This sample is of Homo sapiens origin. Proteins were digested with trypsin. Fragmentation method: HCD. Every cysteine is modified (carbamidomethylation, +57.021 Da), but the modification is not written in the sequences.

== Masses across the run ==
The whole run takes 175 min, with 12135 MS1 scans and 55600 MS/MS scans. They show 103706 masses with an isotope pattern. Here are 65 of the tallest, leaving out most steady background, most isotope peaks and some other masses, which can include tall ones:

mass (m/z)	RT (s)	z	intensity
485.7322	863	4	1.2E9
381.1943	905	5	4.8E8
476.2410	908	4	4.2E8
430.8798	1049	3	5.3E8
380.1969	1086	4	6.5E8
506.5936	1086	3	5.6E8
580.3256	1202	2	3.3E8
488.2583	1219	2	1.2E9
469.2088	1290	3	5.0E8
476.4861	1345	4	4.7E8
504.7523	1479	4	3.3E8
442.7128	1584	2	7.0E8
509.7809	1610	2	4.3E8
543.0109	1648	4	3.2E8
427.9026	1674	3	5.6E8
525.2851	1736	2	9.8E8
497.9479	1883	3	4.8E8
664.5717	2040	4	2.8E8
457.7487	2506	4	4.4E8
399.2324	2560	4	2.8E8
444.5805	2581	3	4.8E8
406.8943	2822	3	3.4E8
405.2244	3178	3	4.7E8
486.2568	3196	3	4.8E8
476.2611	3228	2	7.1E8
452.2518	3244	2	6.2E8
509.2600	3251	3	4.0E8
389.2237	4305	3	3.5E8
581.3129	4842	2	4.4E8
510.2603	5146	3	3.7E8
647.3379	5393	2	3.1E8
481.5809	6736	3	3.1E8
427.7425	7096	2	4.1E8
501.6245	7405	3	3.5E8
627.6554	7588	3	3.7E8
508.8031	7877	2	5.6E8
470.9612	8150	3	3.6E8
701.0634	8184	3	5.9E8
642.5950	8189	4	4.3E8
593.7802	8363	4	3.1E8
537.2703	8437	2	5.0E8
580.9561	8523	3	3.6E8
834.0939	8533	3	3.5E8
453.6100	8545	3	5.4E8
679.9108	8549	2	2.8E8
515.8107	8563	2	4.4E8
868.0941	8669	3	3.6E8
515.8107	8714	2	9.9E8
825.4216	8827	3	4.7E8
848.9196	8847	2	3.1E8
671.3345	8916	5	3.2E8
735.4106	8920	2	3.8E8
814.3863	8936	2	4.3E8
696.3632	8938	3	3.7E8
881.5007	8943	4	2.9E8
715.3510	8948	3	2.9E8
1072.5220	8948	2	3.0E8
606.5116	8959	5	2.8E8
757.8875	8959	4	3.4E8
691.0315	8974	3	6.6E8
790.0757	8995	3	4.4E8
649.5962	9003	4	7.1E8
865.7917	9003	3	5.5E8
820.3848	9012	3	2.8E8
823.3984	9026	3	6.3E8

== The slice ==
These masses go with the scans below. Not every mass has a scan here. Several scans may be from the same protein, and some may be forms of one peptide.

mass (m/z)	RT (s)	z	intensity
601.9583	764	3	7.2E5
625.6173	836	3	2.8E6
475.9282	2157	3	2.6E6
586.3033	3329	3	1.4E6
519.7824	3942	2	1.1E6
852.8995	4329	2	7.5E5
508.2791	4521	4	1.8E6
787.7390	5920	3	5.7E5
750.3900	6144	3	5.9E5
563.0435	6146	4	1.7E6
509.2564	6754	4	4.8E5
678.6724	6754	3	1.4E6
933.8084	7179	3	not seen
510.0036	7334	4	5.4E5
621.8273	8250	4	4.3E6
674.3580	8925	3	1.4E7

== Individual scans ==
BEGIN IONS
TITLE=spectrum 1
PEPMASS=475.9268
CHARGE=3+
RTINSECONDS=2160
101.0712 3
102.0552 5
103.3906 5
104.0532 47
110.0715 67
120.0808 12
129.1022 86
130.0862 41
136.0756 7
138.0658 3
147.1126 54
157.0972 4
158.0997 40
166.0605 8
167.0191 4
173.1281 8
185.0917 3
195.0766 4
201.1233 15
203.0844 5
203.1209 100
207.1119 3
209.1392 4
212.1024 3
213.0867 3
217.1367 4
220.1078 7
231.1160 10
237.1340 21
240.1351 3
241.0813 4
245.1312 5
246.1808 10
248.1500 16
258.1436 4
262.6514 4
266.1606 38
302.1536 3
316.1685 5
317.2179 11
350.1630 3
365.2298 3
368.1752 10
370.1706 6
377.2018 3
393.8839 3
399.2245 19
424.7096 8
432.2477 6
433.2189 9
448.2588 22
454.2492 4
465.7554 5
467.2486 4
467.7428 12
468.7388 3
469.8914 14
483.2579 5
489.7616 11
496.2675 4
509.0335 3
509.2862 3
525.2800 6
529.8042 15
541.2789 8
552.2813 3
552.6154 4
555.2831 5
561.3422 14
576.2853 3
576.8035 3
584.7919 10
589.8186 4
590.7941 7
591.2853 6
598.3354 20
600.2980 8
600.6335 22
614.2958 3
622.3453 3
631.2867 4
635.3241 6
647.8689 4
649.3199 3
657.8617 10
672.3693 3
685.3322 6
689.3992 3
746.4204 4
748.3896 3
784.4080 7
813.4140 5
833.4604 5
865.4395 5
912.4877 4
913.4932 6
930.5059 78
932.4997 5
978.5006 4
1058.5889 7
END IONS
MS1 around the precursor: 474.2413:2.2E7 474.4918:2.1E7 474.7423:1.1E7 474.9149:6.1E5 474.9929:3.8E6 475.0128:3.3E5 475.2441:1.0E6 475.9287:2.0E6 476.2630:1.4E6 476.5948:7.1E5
Fragment assignments: 101.07 is Q immonium; 104.05 is M immonium; 110.07 is H immonium; 129.10 is y1-H2O+; 130.09 is y1-NH3+; 147.11 is y1+; 157.10 is PS-CO internal; 185.09 is PS internal; 203.08 is MA internal; 203.12 is a2+; 209.14 is VH-CO internal; 217.14 is IM-CO internal; 231.12 is b2+; 237.13 is VH internal; 245.13 is IM internal; 246.18 is y2+; 266.16 is HK internal; 302.15 is MAV internal; 316.17 is IMA internal; 317.22 is y3+; 350.16 is b3-H2O+; 365.23 is VHK internal; 368.18 is b3+; 370.17 is PSGQ internal; 399.22 is y11+++; 424.71 is b8-NH3++; 432.25 is y12+++; 433.22 is b8++; 448.26 is y4+; 465.76 is y9++; 483.26 is PSGQI internal; 489.76 is b9++; 496.27 is b4+; 529.80 is y10++; 555.28 is b10++; 561.34 is y5+; 589.82 is y11-NH3++; 590.79 is b11++; 598.34 is y11++; 614.30 is PSGQIM internal; 647.87 is y12++; 672.37 is y6-NH3+; 689.40 is y6+; 746.42 is y7+; 833.46 is y8+; 865.44 is b8+; 912.49 is y9-H2O+; 930.51 is y9+; 1058.59 is y10+
Call: MVHKPSGQIMAVK (99%)
From: Dual specificity mitogen-activated protein kinase kinase 4 (MAP2K4, P45985)

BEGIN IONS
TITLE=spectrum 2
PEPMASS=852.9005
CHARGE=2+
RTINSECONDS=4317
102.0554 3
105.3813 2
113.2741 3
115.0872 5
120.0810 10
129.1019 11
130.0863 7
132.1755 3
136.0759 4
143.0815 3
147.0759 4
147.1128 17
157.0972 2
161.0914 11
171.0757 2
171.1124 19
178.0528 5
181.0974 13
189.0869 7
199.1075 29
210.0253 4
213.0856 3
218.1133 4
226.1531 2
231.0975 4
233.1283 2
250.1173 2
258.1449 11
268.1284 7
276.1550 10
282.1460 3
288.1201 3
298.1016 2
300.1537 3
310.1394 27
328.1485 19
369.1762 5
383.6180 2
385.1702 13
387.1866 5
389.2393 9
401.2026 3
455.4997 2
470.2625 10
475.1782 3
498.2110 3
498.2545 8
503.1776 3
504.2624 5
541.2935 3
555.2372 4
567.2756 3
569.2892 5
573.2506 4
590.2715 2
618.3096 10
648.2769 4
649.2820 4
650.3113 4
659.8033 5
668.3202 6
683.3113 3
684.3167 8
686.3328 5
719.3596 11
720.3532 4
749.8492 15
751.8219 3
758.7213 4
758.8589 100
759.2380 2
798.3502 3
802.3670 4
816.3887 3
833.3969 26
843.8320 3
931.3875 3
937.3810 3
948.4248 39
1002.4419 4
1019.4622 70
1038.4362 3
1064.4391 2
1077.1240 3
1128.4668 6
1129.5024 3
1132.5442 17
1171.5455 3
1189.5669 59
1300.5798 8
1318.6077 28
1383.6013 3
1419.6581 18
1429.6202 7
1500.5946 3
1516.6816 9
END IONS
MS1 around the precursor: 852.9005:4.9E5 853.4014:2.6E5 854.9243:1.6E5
Fragment assignments: 102.06 is E immonium; 129.10 is y1-H2O+; 130.09 is y1-NH3+; 147.11 is y1+; 161.09 is a2+; 171.08 is b2-H2O+; 171.11 is GL internal; 181.10 is PT-H2O internal; 189.09 is b2+; 199.11 is PT internal; 213.09 is TE-H2O internal; 231.10 is TE internal; 258.14 is a3+; 268.13 is b3-H2O+; 276.16 is y2+; 282.15 is EGL-H2O internal; 288.12 is TEG internal; 300.15 is EGL internal; 310.14 is PTE-H2O internal; 328.15 is PTE internal; 369.18 is b4-H2O+; 385.17 is PTEG internal; 387.19 is b4+; 389.24 is y3+; 401.20 is TEGL internal; 498.25 is PTEGL internal; 504.26 is y4+; 555.24 is b6-H2O+; 569.29 is PTEGLA internal; 573.25 is b6+; 618.31 is y5+; 659.80 is y12++; 668.32 is b7-H2O+; 686.33 is b7+; 719.36 is y6+; 749.85 is y14-H2O++; 758.86 is y14++; 802.37 is y15++; 833.40 is y7+; 948.42 is y8+; 1002.44 is y9-NH3+; 1019.46 is y9+; 1132.54 is y10+; 1171.55 is y11-H2O+; 1189.57 is y11+; 1318.61 is y12+; 1419.66 is y13+
Call: TSPTEGLADNTNDLEK (99%)
From: Plasma membrane calcium-transporting ATPase 3 (ATP2B3, Q16720)

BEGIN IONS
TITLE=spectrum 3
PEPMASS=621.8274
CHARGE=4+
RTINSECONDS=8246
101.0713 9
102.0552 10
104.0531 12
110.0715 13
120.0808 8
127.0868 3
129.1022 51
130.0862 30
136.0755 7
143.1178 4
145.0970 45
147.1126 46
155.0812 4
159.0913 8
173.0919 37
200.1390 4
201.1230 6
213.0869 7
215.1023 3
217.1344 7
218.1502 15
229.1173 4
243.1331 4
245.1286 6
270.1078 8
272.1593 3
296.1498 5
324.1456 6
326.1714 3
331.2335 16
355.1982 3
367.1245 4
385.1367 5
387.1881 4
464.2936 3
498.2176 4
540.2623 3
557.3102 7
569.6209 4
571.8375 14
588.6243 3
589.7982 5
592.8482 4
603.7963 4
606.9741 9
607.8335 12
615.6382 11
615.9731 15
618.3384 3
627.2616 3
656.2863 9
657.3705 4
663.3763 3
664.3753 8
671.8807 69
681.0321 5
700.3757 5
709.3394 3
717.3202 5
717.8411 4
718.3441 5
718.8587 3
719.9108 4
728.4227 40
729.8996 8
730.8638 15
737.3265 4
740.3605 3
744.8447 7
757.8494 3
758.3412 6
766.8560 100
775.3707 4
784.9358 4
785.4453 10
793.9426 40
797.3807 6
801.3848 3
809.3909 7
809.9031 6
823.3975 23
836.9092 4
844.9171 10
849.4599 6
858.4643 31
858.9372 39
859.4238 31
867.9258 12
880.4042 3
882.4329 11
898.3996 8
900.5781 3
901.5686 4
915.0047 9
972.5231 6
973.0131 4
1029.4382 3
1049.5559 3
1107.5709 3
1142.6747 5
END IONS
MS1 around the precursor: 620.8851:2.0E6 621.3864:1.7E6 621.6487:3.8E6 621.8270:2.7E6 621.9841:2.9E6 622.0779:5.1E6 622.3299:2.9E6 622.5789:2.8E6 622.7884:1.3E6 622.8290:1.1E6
Fragment assignments: 101.07 is Q immonium; 102.06 is E immonium; 104.05 is M immonium; 129.10 is y1-H2O+; 130.09 is y1-NH3+; 145.10 is a2+; 147.11 is y1+; 155.08 is b2-H2O+; 173.09 is b2+; 270.11 is DGP internal; 272.16 is b3+; 326.17 is PDL internal; 385.14 is DGPD internal; 387.19 is b4+; 464.29 is y8++; 592.85 is y10++; 656.29 is b7+; 671.88 is y12++; 681.03 is y18+++; 719.91 is y13-NH3++; 728.42 is y13++; 784.94 is y14-H2O++; 793.94 is y14++; 849.46 is y15-H2O++; 858.46 is y15++; 880.40 is b9-H2O+; 915.00 is y16++; 972.52 is y17++; 1049.56 is y19++
Call: TAVDGPDLEMLTGQERVALANRK (99%)
From: Peptidyl-prolyl cis-trans isomerase FKBP8 (FKBP8, Q14318)

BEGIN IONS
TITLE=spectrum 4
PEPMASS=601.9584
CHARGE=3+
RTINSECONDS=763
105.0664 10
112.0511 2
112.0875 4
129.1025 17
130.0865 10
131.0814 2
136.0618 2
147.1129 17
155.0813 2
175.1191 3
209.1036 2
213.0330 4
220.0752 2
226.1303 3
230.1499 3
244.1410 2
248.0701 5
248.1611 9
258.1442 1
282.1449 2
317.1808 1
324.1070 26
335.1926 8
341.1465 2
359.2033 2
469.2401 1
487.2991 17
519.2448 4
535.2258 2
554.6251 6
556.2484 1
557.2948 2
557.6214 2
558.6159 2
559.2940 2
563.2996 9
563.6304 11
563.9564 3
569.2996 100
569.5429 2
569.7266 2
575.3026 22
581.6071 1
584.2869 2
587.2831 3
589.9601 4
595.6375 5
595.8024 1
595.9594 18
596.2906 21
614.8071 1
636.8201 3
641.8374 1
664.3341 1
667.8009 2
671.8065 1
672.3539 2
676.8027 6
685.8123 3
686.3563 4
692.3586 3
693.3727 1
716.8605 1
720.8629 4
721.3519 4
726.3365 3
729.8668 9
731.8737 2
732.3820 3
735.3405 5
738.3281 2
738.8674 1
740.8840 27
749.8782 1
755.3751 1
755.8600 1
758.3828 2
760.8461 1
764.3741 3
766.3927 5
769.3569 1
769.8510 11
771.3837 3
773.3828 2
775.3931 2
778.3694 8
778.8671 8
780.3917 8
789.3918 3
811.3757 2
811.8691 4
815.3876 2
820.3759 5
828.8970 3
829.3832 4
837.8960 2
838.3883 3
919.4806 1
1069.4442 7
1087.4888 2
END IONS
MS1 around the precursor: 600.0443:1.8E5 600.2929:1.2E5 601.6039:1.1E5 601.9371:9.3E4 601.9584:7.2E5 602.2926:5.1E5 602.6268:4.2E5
Fragment assignments: 112.09 is R-NH3 immonium; 129.10 is y1-H2O+; 130.09 is y1-NH3+; 147.11 is y1+; 226.13 is b2-H3PO4+; 230.15 is y2-H2O+; 244.14 is SR internal; 248.16 is y2+; 317.18 is y3-H2O+; 324.11 is b2+; 335.19 is y3+; 556.25 is b10++; 569.30 is precursor-H3PO4+++; 595.96 is precursor-H2O+++; 596.29 is precursor-H2O+++ iso1; 636.82 is b13-H3PO4++; 641.84 is y13++; 676.80 is b13-H2O++; 685.81 is b13++; 686.36 is b14-H3PO4++; 692.36 is y14++; 693.37 is y7+; 726.34 is b14-H2O++; 729.87 is b15-H3PO4++; 731.87 is y15-H2O++; 732.38 is y15-H2O++ iso1; 735.34 is b14++; 740.88 is y15++; 769.85 is b15-H2O++; 775.39 is y16-H3PO4++; 780.39 is b16-H3PO4++; 820.38 is b16-H2O++; 829.38 is b16++; 919.48 is y9-NH3+
Call: RS(ph)PTGSTTSRASTVSTK (95%)
From: CLIP-associating protein 1 (CLASP1, Q7Z460)

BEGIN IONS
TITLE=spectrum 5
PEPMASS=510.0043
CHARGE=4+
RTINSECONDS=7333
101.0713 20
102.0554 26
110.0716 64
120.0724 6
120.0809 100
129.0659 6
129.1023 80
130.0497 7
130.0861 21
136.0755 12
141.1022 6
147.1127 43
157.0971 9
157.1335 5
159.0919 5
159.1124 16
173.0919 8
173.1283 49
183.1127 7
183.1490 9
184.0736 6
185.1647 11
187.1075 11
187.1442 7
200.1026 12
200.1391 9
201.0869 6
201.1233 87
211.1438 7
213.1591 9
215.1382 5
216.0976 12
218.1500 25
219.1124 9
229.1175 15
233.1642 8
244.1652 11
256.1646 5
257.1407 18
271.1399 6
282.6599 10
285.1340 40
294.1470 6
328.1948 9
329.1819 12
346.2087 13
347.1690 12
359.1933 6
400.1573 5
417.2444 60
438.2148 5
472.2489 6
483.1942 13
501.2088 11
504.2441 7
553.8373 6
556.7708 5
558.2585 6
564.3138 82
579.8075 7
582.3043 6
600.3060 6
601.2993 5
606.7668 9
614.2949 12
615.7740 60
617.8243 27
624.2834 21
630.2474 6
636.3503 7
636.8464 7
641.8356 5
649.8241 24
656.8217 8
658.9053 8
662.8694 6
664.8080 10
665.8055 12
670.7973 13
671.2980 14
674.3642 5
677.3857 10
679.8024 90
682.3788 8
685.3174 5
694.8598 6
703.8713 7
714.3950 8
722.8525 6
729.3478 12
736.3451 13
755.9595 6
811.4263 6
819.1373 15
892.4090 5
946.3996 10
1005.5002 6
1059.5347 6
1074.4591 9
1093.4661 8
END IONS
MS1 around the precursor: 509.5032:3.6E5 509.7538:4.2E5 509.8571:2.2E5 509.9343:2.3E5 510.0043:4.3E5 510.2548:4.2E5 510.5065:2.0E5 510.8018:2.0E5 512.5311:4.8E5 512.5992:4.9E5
Fragment assignments: 101.07 is Q immonium; 102.06 is E immonium; 110.07 is H immonium; 120.08 is F immonium; 129.10 is y1-H2O+; 130.09 is y1-NH3+; 147.11 is y1+; 200.10 is AQ internal; 200.14 is y2-H2O+; 201.12 is y2-NH3+; 218.15 is y2+; 219.11 is FA internal; 257.14 is a2+; 271.14 is AQA internal; 282.66 is y5++; 285.13 is b2+; 328.19 is y3-H2O+; 329.18 is y3-NH3+; 346.21 is y3+; 347.17 is FAQ internal; 400.16 is b3+; 417.24 is y4+; 472.25 is TRVN(deam) internal; 483.19 is b4-H2O+; 501.21 is b4+; 504.24 is N(deam)QLF internal; 558.26 is b9++; 564.31 is y5+; 606.77 is b10-H2O++; 615.77 is b10++; 630.25 is b5+; 670.80 is b11-H2O++; 671.30 is b11-H2O++ iso1; 679.80 is b11++; 694.86 is y12-NH3++; 736.35 is b12++
Call: HFDTEETRVN(deam)QLFAQAK as its M+2 isotope (90%)
From: Protein GUCD1 (GUCD1, Q96NT3)

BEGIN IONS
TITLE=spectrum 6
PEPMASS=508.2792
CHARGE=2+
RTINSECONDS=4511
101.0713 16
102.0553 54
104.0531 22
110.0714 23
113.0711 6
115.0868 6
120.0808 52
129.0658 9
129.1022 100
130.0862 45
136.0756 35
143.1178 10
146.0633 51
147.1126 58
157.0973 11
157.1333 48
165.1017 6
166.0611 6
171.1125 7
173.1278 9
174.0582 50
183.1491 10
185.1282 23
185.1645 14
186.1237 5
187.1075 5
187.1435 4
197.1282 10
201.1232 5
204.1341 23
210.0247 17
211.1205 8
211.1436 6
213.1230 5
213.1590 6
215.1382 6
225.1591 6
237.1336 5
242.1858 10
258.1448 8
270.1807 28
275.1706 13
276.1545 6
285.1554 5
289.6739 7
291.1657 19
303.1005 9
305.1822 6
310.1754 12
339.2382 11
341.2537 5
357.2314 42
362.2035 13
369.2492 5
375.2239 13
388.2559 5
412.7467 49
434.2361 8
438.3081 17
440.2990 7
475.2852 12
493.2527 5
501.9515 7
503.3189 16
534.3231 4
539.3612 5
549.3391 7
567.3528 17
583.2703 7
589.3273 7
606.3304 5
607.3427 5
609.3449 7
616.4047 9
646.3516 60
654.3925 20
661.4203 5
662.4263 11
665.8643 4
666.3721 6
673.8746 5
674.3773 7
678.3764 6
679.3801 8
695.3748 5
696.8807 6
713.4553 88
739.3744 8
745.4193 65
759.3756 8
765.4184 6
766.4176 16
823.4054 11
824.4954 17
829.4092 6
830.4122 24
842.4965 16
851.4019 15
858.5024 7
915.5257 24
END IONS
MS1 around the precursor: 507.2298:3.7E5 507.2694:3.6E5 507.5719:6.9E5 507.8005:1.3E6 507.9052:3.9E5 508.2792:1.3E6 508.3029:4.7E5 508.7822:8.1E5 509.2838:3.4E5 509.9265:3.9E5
Fragment assignments: 102.06 is E immonium; 104.05 is M immonium; 129.10 is y1-H2O+; 130.09 is y1-NH3+; 146.06 is a1+; 147.11 is y1+; 174.06 is b1+; 258.14 is y2-H2O+; 276.15 is y2+; 303.10 is b2+; 339.24 is PLK internal; 341.25 is LKV internal; 357.23 is y6++; 375.22 is y3+; 412.75 is y7-H2O++; 438.31 is PLKV internal; 503.32 is y4+; 567.35 is PLKVE internal; 616.40 is y5+; 713.46 is y6+; 842.50 is y7+
Call: (ac)-MEPLKVEK (99%)
From: Histone-lysine N-methyltransferase SMYD3 (SMYD3, Q9H7B4)
Likely co-fragmented peptide: VGIVGNLASGK (2+), giving 157.10 is b2+; 204.13 is y2+; 270.18 is b3+; 291.17 is y3+; 362.20 is y4+; 369.25 is b4+; 475.29 is y5+; 589.33 is y6+; 646.35 is y7+; 745.42 is y8+; 858.50 is y9+; 915.53 is y10+

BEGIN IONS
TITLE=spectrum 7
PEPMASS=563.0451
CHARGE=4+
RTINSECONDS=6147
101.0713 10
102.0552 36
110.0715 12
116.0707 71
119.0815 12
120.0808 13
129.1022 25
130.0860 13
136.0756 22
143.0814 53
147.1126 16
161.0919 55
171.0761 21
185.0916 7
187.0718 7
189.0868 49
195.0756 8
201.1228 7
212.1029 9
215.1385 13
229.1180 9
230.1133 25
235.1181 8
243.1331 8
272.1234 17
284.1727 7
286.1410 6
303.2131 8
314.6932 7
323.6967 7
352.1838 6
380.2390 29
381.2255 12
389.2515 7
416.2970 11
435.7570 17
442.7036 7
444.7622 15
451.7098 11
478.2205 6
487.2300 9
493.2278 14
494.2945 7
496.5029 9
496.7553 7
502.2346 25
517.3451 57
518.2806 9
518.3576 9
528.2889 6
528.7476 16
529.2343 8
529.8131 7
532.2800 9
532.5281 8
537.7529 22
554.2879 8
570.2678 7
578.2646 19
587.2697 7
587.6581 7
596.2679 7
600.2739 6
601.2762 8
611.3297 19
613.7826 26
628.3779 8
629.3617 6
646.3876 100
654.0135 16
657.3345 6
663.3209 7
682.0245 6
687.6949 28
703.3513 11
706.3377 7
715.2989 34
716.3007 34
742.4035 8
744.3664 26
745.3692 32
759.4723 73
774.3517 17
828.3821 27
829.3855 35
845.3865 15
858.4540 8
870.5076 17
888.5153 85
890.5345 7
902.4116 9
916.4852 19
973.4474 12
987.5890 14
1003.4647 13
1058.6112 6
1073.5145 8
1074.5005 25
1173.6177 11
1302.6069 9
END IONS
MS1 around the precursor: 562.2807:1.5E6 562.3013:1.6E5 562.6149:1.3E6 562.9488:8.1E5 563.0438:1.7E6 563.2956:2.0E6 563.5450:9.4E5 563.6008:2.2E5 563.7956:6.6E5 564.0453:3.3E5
Fragment assignments: 101.07 is Q immonium; 102.06 is E immonium; 129.10 is y1-H2O+; 130.09 is y1-NH3+; 147.11 is y1+; 161.09 is a2+; 171.08 is b2-H2O+; 187.07 is DA internal; 189.09 is b2+; 201.12 is VE-CO internal; 212.10 is TQ-H2O internal; 215.14 is TL internal; 229.12 is VE internal; 230.11 is TQ internal; 243.13 is EI internal; 272.12 is b3-H2O+; 286.14 is VDA internal; 303.21 is y2+; 314.69 is y5-H2O++; 323.70 is y5++; 380.24 is y6++; 416.30 is y3+; 435.76 is y7-H2O++; 444.76 is y7++; 494.29 is y8++; 517.35 is y4+; 529.81 is y9++; 587.27 is b11-H2O++; 596.27 is b11++; 611.33 is y16+++; 628.38 is y5-H2O+; 629.36 is y5-NH3+; 646.39 is y5+; 654.01 is y17+++; 687.69 is y18+++; 759.47 is y6+; 870.51 is y7-H2O+; 888.52 is y7+; 916.49 is y16++; 987.59 is y8+; 1058.61 is y9+
Call: STTQANRMSVDAVEIETLRK (99%)
From: General transcription factor II-I (GTF2I, P78347)
Likely co-fragmented peptide: DRVNDDLISEFPHK (3+), giving 284.17 is y2+; 381.23 is y3+; 528.29 is y4+; 600.27 is b5+; 657.33 is y5+; 715.30 is b6+; 744.37 is y6+; 828.38 is b7+

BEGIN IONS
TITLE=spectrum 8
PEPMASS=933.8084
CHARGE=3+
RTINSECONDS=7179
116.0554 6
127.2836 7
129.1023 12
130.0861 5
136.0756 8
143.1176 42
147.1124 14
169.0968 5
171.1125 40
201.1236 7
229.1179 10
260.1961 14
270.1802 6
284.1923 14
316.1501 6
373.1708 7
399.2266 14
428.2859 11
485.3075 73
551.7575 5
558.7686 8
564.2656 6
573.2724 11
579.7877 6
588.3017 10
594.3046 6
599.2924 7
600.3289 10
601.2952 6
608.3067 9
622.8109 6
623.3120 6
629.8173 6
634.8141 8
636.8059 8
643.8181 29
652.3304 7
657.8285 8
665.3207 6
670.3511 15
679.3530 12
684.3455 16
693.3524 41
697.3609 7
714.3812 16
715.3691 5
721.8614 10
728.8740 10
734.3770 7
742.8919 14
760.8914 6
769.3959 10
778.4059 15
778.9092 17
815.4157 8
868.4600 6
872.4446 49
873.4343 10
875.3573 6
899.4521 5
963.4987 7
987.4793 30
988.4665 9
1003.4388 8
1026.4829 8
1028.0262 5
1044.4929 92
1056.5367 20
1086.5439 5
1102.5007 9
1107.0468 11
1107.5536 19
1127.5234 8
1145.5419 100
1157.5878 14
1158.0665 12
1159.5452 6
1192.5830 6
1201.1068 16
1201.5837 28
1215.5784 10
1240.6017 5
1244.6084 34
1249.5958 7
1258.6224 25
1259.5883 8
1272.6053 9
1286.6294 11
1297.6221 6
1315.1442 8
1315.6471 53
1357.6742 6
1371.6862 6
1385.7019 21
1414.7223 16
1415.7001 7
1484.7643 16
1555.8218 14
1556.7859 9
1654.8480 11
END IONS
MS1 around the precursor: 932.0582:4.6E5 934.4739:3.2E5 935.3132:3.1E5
Fragment assignments: 129.10 is y1-H2O+; 130.09 is y1-NH3+; 143.12 is a2+; 147.11 is y1+; 169.10 is PA internal; 171.11 is b2+; 201.12 is VT internal; 229.12 is ID internal; 260.20 is y2+; 270.18 is VVA internal; 284.19 is b3+; 316.15 is IDS internal; 373.17 is VTGD internal; 399.23 is b4+; 428.29 is y4+; 485.31 is y5+; 564.27 is y12-H2O++; 573.27 is y12++; 579.79 is b11++; 600.33 is y6+; 622.81 is y13++; 623.31 is y13++ iso1; 634.81 is b12-H2O++; 643.82 is b12++; 670.35 is b7-H2O+; 684.35 is b13-H2O++; 693.35 is b13++; 697.36 is y7-NH3+; 714.38 is y7+; 734.38 is b14-NH3++; 742.89 is b14++; 769.40 is b15-H2O++; 778.41 is b15++; 778.91 is b15++ iso1; 815.42 is y8+; 872.44 is y9+; 963.50 is y19++; 987.48 is y10+; 1026.48 is y11-H2O+; 1028.03 is y20++; 1044.49 is y11+; 1056.54 is y21++; 1107.05 is y22++; 1107.55 is y22++ iso1; 1127.52 is y12-H2O+; 1145.54 is y12+; 1157.59 is y23++; 1158.07 is b23++; 1192.58 is y24-NH3++; 1201.11 is y24++; 1244.61 is y13+; 1249.60 is y25-H2O++; 1258.62 is y25++; 1286.63 is b12+; 1297.62 is y14-H2O+; 1315.14 is y26++; 1315.65 is y14+; 1371.69 is y27++; 1385.70 is b13+; 1414.72 is y15+; 1484.76 is b14+; 1555.82 is b15+; 1654.85 is b16+
Call: GIIDSTTGEQRQVVAVTGDGTNDGPALK (99%)
From: Plasma membrane calcium-transporting ATPase 3 (ATP2B3, Q16720)

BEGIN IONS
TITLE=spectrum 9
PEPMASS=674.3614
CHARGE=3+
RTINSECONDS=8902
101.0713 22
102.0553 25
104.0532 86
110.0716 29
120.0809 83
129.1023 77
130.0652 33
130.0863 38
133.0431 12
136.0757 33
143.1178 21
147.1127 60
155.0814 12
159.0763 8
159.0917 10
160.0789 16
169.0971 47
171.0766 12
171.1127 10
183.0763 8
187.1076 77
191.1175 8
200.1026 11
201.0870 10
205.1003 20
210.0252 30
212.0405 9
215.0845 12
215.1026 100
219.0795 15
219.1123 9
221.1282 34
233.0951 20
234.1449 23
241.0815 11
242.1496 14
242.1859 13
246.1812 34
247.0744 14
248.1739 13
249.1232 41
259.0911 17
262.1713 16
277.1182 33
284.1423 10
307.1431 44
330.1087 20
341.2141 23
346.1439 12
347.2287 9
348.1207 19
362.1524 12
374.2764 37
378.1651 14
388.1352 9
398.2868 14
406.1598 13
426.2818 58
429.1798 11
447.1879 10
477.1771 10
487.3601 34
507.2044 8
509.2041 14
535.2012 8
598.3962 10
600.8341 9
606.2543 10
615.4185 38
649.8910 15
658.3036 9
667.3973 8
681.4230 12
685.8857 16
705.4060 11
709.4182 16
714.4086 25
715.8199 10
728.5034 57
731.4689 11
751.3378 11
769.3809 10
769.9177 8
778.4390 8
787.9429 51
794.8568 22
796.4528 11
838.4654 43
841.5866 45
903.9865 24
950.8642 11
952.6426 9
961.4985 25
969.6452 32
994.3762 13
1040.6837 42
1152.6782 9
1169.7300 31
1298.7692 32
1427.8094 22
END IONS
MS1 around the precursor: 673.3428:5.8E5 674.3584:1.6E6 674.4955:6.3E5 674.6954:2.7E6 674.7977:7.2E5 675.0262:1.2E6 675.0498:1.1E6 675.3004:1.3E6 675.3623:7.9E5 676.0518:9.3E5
Fragment assignments: 101.07 is Q immonium; 102.06 is E immonium; 104.05 is M immonium; 120.08 is F immonium; 129.10 is y1-H2O+; 130.09 is y1-NH3+; 147.11 is y1+; 183.08 is EA-H2O internal; 187.11 is a2+; 200.10 is AQ internal; 201.09 is EA internal; 205.10 is MT-CO internal; 215.08 is MT-H2O internal; 215.10 is b2+; 219.08 is DM-CO internal; 221.13 is TF-CO internal; 233.10 is MT internal; 241.08 is EE-H2O internal; 242.15 is QL internal; 242.19 is LK internal; 246.18 is y2+; 247.07 is DM internal; 249.12 is TF internal; 259.09 is EE internal; 277.12 is FE internal; 346.14 is b3+; 348.12 is DMT internal; 374.28 is y3+; 378.17 is TFE internal; 388.14 is EEE internal; 406.16 is FEE internal; 429.18 is b4-H2O+; 447.19 is b4+; 487.36 is y4+; 509.20 is MTFE internal; 535.20 is FEEE internal; 598.40 is y5-NH3+; 615.42 is y5+; 649.89 is y11++; 705.41 is y12-H2O++; 714.41 is y12++; 728.50 is y6+; 787.94 is y13++; 838.47 is y14++; 841.59 is y7+; 903.99 is y15++; 961.50 is y16++; 969.65 is y8+; 1040.68 is y9+; 1169.73 is y10+; 1298.77 is y11+; 1427.81 is y12+
Call: VDMTFEEEAQLLQLKVK (99%)
From: Peptidyl-prolyl cis-trans isomerase FKBP8 (FKBP8, Q14318)

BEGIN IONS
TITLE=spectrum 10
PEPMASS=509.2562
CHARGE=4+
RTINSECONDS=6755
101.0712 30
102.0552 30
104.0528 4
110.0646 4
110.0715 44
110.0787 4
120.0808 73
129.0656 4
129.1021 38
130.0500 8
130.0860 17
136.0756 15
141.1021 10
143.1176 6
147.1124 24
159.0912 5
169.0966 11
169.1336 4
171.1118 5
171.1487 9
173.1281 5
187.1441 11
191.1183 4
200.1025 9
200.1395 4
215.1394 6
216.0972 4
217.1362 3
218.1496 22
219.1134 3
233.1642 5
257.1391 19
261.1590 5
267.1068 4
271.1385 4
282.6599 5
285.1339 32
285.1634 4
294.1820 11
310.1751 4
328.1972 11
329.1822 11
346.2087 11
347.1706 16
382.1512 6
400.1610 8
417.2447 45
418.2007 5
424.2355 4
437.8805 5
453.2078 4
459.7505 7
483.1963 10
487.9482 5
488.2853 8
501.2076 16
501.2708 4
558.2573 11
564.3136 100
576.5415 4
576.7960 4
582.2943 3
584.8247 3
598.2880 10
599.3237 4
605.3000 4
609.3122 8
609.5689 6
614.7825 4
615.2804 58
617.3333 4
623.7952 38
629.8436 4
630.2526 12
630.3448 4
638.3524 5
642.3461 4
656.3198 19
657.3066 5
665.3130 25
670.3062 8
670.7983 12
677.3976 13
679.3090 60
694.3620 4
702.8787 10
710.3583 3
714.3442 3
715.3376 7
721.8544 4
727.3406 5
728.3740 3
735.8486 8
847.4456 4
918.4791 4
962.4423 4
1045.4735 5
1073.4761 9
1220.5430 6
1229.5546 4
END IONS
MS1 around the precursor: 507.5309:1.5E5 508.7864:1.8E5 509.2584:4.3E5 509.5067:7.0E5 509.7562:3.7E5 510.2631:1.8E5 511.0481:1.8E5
Fragment assignments: 101.07 is Q immonium; 102.06 is E immonium; 110.07 is H immonium; 120.08 is F immonium; 129.10 is y1-H2O+; 130.09 is y1-NH3+; 147.11 is y1+; 191.12 is FA-CO internal; 200.10 is AQ internal; 200.14 is y2-H2O+; 218.15 is y2+; 219.11 is FA internal; 233.16 is LF-CO internal; 257.14 is a2+; 261.16 is LF internal; 271.14 is AQA internal; 282.66 is y5++; 285.13 is b2+; 328.20 is y3-H2O+; 329.18 is y3-NH3+; 346.21 is y3+; 347.17 is FAQ internal; 382.15 is b3-H2O+; 400.16 is b3+; 417.24 is y4+; 453.21 is b11+++; 483.20 is b4-H2O+; 501.21 is b4+; 501.27 is y9-NH3++; 558.26 is b9++; 564.31 is y5+; 615.28 is b10++; 629.84 is y11-NH3++; 630.25 is b5+; 630.34 is y11-NH3++ iso1; 670.31 is b11-H2O++; 670.80 is b11-NH3++; 677.40 is y6+; 679.31 is b11++; 694.36 is y12-NH3++; 702.88 is y12++; 727.34 is b12-NH3++; 735.85 is b12++; 1229.55 is b10+
Call: HFDTEETRVNQLFAQAK (99%)
From: Protein GUCD1 (GUCD1, Q96NT3)

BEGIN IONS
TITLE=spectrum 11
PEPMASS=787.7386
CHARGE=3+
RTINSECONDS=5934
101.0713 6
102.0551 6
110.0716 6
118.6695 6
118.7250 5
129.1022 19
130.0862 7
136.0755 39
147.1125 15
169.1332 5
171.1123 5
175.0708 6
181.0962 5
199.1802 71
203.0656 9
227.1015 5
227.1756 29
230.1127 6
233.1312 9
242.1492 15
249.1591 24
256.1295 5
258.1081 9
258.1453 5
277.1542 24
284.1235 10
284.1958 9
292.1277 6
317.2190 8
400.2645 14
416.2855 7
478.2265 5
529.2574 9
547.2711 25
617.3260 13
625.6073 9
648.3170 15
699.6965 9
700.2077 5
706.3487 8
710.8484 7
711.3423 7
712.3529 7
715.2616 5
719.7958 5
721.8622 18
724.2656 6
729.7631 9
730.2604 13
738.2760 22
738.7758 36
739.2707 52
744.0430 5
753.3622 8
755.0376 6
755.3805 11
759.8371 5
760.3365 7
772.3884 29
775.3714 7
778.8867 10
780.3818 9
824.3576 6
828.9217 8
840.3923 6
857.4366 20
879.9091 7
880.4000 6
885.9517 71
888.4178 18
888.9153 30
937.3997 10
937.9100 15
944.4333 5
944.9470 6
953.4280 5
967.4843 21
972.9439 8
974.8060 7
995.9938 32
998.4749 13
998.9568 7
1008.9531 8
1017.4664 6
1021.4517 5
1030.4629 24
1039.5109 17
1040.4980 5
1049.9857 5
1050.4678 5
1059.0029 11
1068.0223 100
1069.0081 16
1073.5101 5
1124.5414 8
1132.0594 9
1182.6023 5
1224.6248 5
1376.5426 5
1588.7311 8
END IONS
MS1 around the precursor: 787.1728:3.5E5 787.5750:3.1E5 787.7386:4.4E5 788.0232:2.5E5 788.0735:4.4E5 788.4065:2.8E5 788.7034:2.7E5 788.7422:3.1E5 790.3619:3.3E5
Fragment assignments: 102.06 is E immonium; 129.10 is y1-H2O+; 130.09 is y1-NH3+; 136.08 is Y immonium; 147.11 is y1+; 171.11 is LG internal; 175.07 is SS internal; 199.18 is a2+; 227.18 is b2+; 258.15 is y2-H2O+; 284.20 is b3+; 529.26 is y5-H2O+; 547.27 is y5+; 648.32 is y6+; 712.35 is y23+++; 721.86 is y15++; 772.39 is y16++; 828.92 is y17++; 857.44 is b19++; 885.95 is y19++; 967.48 is y20++; 995.99 is y21++; 1039.51 is y22++; 1059.00 is y23-H2O++; 1068.02 is y23++; 1224.62 is y12-NH3+
Call: LLGSGYGGLTGGSSRGPPVTPSSEK (99%)
From: CLIP-associating protein 1 (CLASP1, Q7Z460)

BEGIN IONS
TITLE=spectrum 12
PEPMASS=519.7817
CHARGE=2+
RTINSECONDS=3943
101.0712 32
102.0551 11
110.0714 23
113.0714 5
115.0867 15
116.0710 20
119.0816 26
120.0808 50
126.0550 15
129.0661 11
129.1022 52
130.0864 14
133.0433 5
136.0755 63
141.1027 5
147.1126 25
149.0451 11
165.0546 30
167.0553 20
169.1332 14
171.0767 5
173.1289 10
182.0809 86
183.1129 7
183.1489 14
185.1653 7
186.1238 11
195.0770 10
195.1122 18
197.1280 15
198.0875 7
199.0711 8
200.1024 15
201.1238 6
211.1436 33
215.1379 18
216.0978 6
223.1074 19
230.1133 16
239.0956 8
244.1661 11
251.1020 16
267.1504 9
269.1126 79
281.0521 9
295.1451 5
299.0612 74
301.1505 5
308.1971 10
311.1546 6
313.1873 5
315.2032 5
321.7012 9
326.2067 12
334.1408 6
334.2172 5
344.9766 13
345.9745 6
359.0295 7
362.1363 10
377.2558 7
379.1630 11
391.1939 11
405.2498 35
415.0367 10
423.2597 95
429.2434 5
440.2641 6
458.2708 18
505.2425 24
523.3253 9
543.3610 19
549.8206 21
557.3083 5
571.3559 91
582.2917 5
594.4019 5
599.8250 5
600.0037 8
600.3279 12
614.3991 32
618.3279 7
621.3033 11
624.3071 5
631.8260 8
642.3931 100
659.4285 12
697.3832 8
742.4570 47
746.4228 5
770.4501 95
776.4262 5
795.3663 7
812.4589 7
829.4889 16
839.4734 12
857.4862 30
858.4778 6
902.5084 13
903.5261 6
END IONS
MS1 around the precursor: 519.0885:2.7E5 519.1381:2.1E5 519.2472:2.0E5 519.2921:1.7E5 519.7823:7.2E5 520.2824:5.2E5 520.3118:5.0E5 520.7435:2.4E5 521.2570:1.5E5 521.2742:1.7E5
Fragment assignments: 101.07 is Q immonium; 136.08 is Y immonium; 182.08 is y1+; 251.10 is y2-H2O+; 269.11 is y2+; 313.19 is b6-NH3++; 321.70 is b6++; 379.16 is y3-H2O+; 429.24 is b8++; 440.26 is b4-H2O+; 458.27 is b4+; 543.36 is a5+; 571.36 is b5+; 614.40 is a6+; 642.39 is b6+; 742.46 is a7+; 770.45 is b7+; 829.49 is a8+; 839.47 is b8-H2O+; 857.49 is b8+
Call: RLTSLAQSY (98%)
From: Isoform 2 of Regulator of G-protein signaling 7 (RGS7, P49802-2) (or a close relative)

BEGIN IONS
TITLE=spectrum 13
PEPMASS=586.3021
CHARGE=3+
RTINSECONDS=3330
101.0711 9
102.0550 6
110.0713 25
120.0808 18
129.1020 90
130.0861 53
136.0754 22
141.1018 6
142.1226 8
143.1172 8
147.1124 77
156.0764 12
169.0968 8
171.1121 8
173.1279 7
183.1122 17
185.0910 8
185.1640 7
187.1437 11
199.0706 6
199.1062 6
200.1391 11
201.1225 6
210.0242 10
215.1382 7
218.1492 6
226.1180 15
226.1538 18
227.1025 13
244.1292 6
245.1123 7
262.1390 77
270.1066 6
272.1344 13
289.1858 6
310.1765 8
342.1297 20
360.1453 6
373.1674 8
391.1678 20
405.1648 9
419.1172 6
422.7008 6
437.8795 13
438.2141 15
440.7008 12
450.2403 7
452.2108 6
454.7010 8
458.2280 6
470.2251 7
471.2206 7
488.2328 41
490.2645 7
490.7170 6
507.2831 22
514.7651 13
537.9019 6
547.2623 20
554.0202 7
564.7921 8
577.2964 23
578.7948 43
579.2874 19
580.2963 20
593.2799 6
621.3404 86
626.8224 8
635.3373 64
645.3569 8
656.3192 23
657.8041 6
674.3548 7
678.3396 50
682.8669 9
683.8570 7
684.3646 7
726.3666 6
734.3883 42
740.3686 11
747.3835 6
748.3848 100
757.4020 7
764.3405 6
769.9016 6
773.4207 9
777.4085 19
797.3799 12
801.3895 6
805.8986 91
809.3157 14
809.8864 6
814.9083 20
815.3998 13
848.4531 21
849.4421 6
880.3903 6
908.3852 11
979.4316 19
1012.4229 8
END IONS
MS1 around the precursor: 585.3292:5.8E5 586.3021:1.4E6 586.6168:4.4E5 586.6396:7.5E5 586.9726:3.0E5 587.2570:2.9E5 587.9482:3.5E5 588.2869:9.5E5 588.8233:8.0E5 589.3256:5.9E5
Fragment assignments: 101.07 is Q immonium; 102.06 is E immonium; 120.08 is F immonium; 129.10 is y1-H2O+; 130.09 is y1-NH3+; 147.11 is y1+; 199.11 is PE-CO internal; 226.12 is QP internal; 227.10 is PE internal; 244.13 is y2-H2O+; 245.11 is y2-NH3+; 262.14 is y2+; 272.13 is b2+; 342.13 is PED internal; 373.17 is y3-H2O+; 450.24 is b7++; 470.23 is y4-H2O+; 488.23 is y4+; 514.77 is b8++; 547.26 is b4+; 578.79 is b9++; 580.30 is precursor-H2O+++; 626.82 is b10-NH3++; 635.34 is b10++; 683.86 is b11++; 684.36 is b11++ iso1; 734.39 is y12-H2O++; 748.38 is b12++; 797.38 is b13-NH3++; 805.90 is b13++
Call: RDFQPVREQIPEDK (99%)
From: Plasma membrane calcium-transporting ATPase 3 (ATP2B3, Q16720)
Likely co-fragmented peptide: M(ox)DENRFVAVTSSNAAK (3+), giving 218.15 is y2+; 289.19 is y3+; 577.30 is y6+; 678.34 is y7+; 777.41 is y8+; 908.39 is b7+; 979.43 is b8+

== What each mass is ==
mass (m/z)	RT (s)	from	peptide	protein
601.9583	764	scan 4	RS(ph)PTGSTTSRASTVSTK	CLASP1
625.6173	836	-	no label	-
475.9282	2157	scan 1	MVHKPSGQIMAVK	MAP2K4
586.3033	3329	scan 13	RDFQPVREQIPEDK	ATP2B3
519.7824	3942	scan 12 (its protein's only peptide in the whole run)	RLTSLAQSY	RGS7 (or a close relative) (rests on one peptide)
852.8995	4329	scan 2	TSPTEGLADNTNDLEK	ATP2B3
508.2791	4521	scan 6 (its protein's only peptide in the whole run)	(ac)-MEPLKVEK	SMYD3 (rests on one peptide)
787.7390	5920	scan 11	LLGSGYGGLTGGSSRGPPVTPSSEK	CLASP1
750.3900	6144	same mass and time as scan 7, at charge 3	STTQANRMSVDAVEIETLRK	GTF2I
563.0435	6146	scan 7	STTQANRMSVDAVEIETLRK	GTF2I
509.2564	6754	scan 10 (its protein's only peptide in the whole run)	HFDTEETRVNQLFAQAK	GUCD1 (rests on one peptide)
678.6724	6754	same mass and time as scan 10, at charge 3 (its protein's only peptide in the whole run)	HFDTEETRVNQLFAQAK	GUCD1 (rests on one peptide)
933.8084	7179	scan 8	GIIDSTTGEQRQVVAVTGDGTNDGPALK	ATP2B3
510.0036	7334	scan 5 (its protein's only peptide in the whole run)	HFDTEETRVN(deam)QLFAQAK as its M+2 isotope	GUCD1 (rests on one peptide)
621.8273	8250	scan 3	TAVDGPDLEMLTGQERVALANRK	FKBP8
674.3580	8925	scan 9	VDMTFEEEAQLLQLKVK	FKBP8

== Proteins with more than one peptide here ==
- Scans 2, 8 and 13: 3 peptides of Plasma membrane calcium-transporting ATPase 3 (ATP2B3, Q16720). These scans cover residues 65-80, 556-569 and 776-803 of its 1220 residues.
- Scans 3 and 9: 2 peptides of Peptidyl-prolyl cis-trans isomerase FKBP8 (FKBP8, Q14318). These scans cover residues 202-224 and 257-273 of its 412 residues.
- Scans 4 and 11: 2 peptides of CLIP-associating protein 1 (CLASP1, Q7Z460). These scans cover residues 571-587 and 692-716 of its 1538 residues.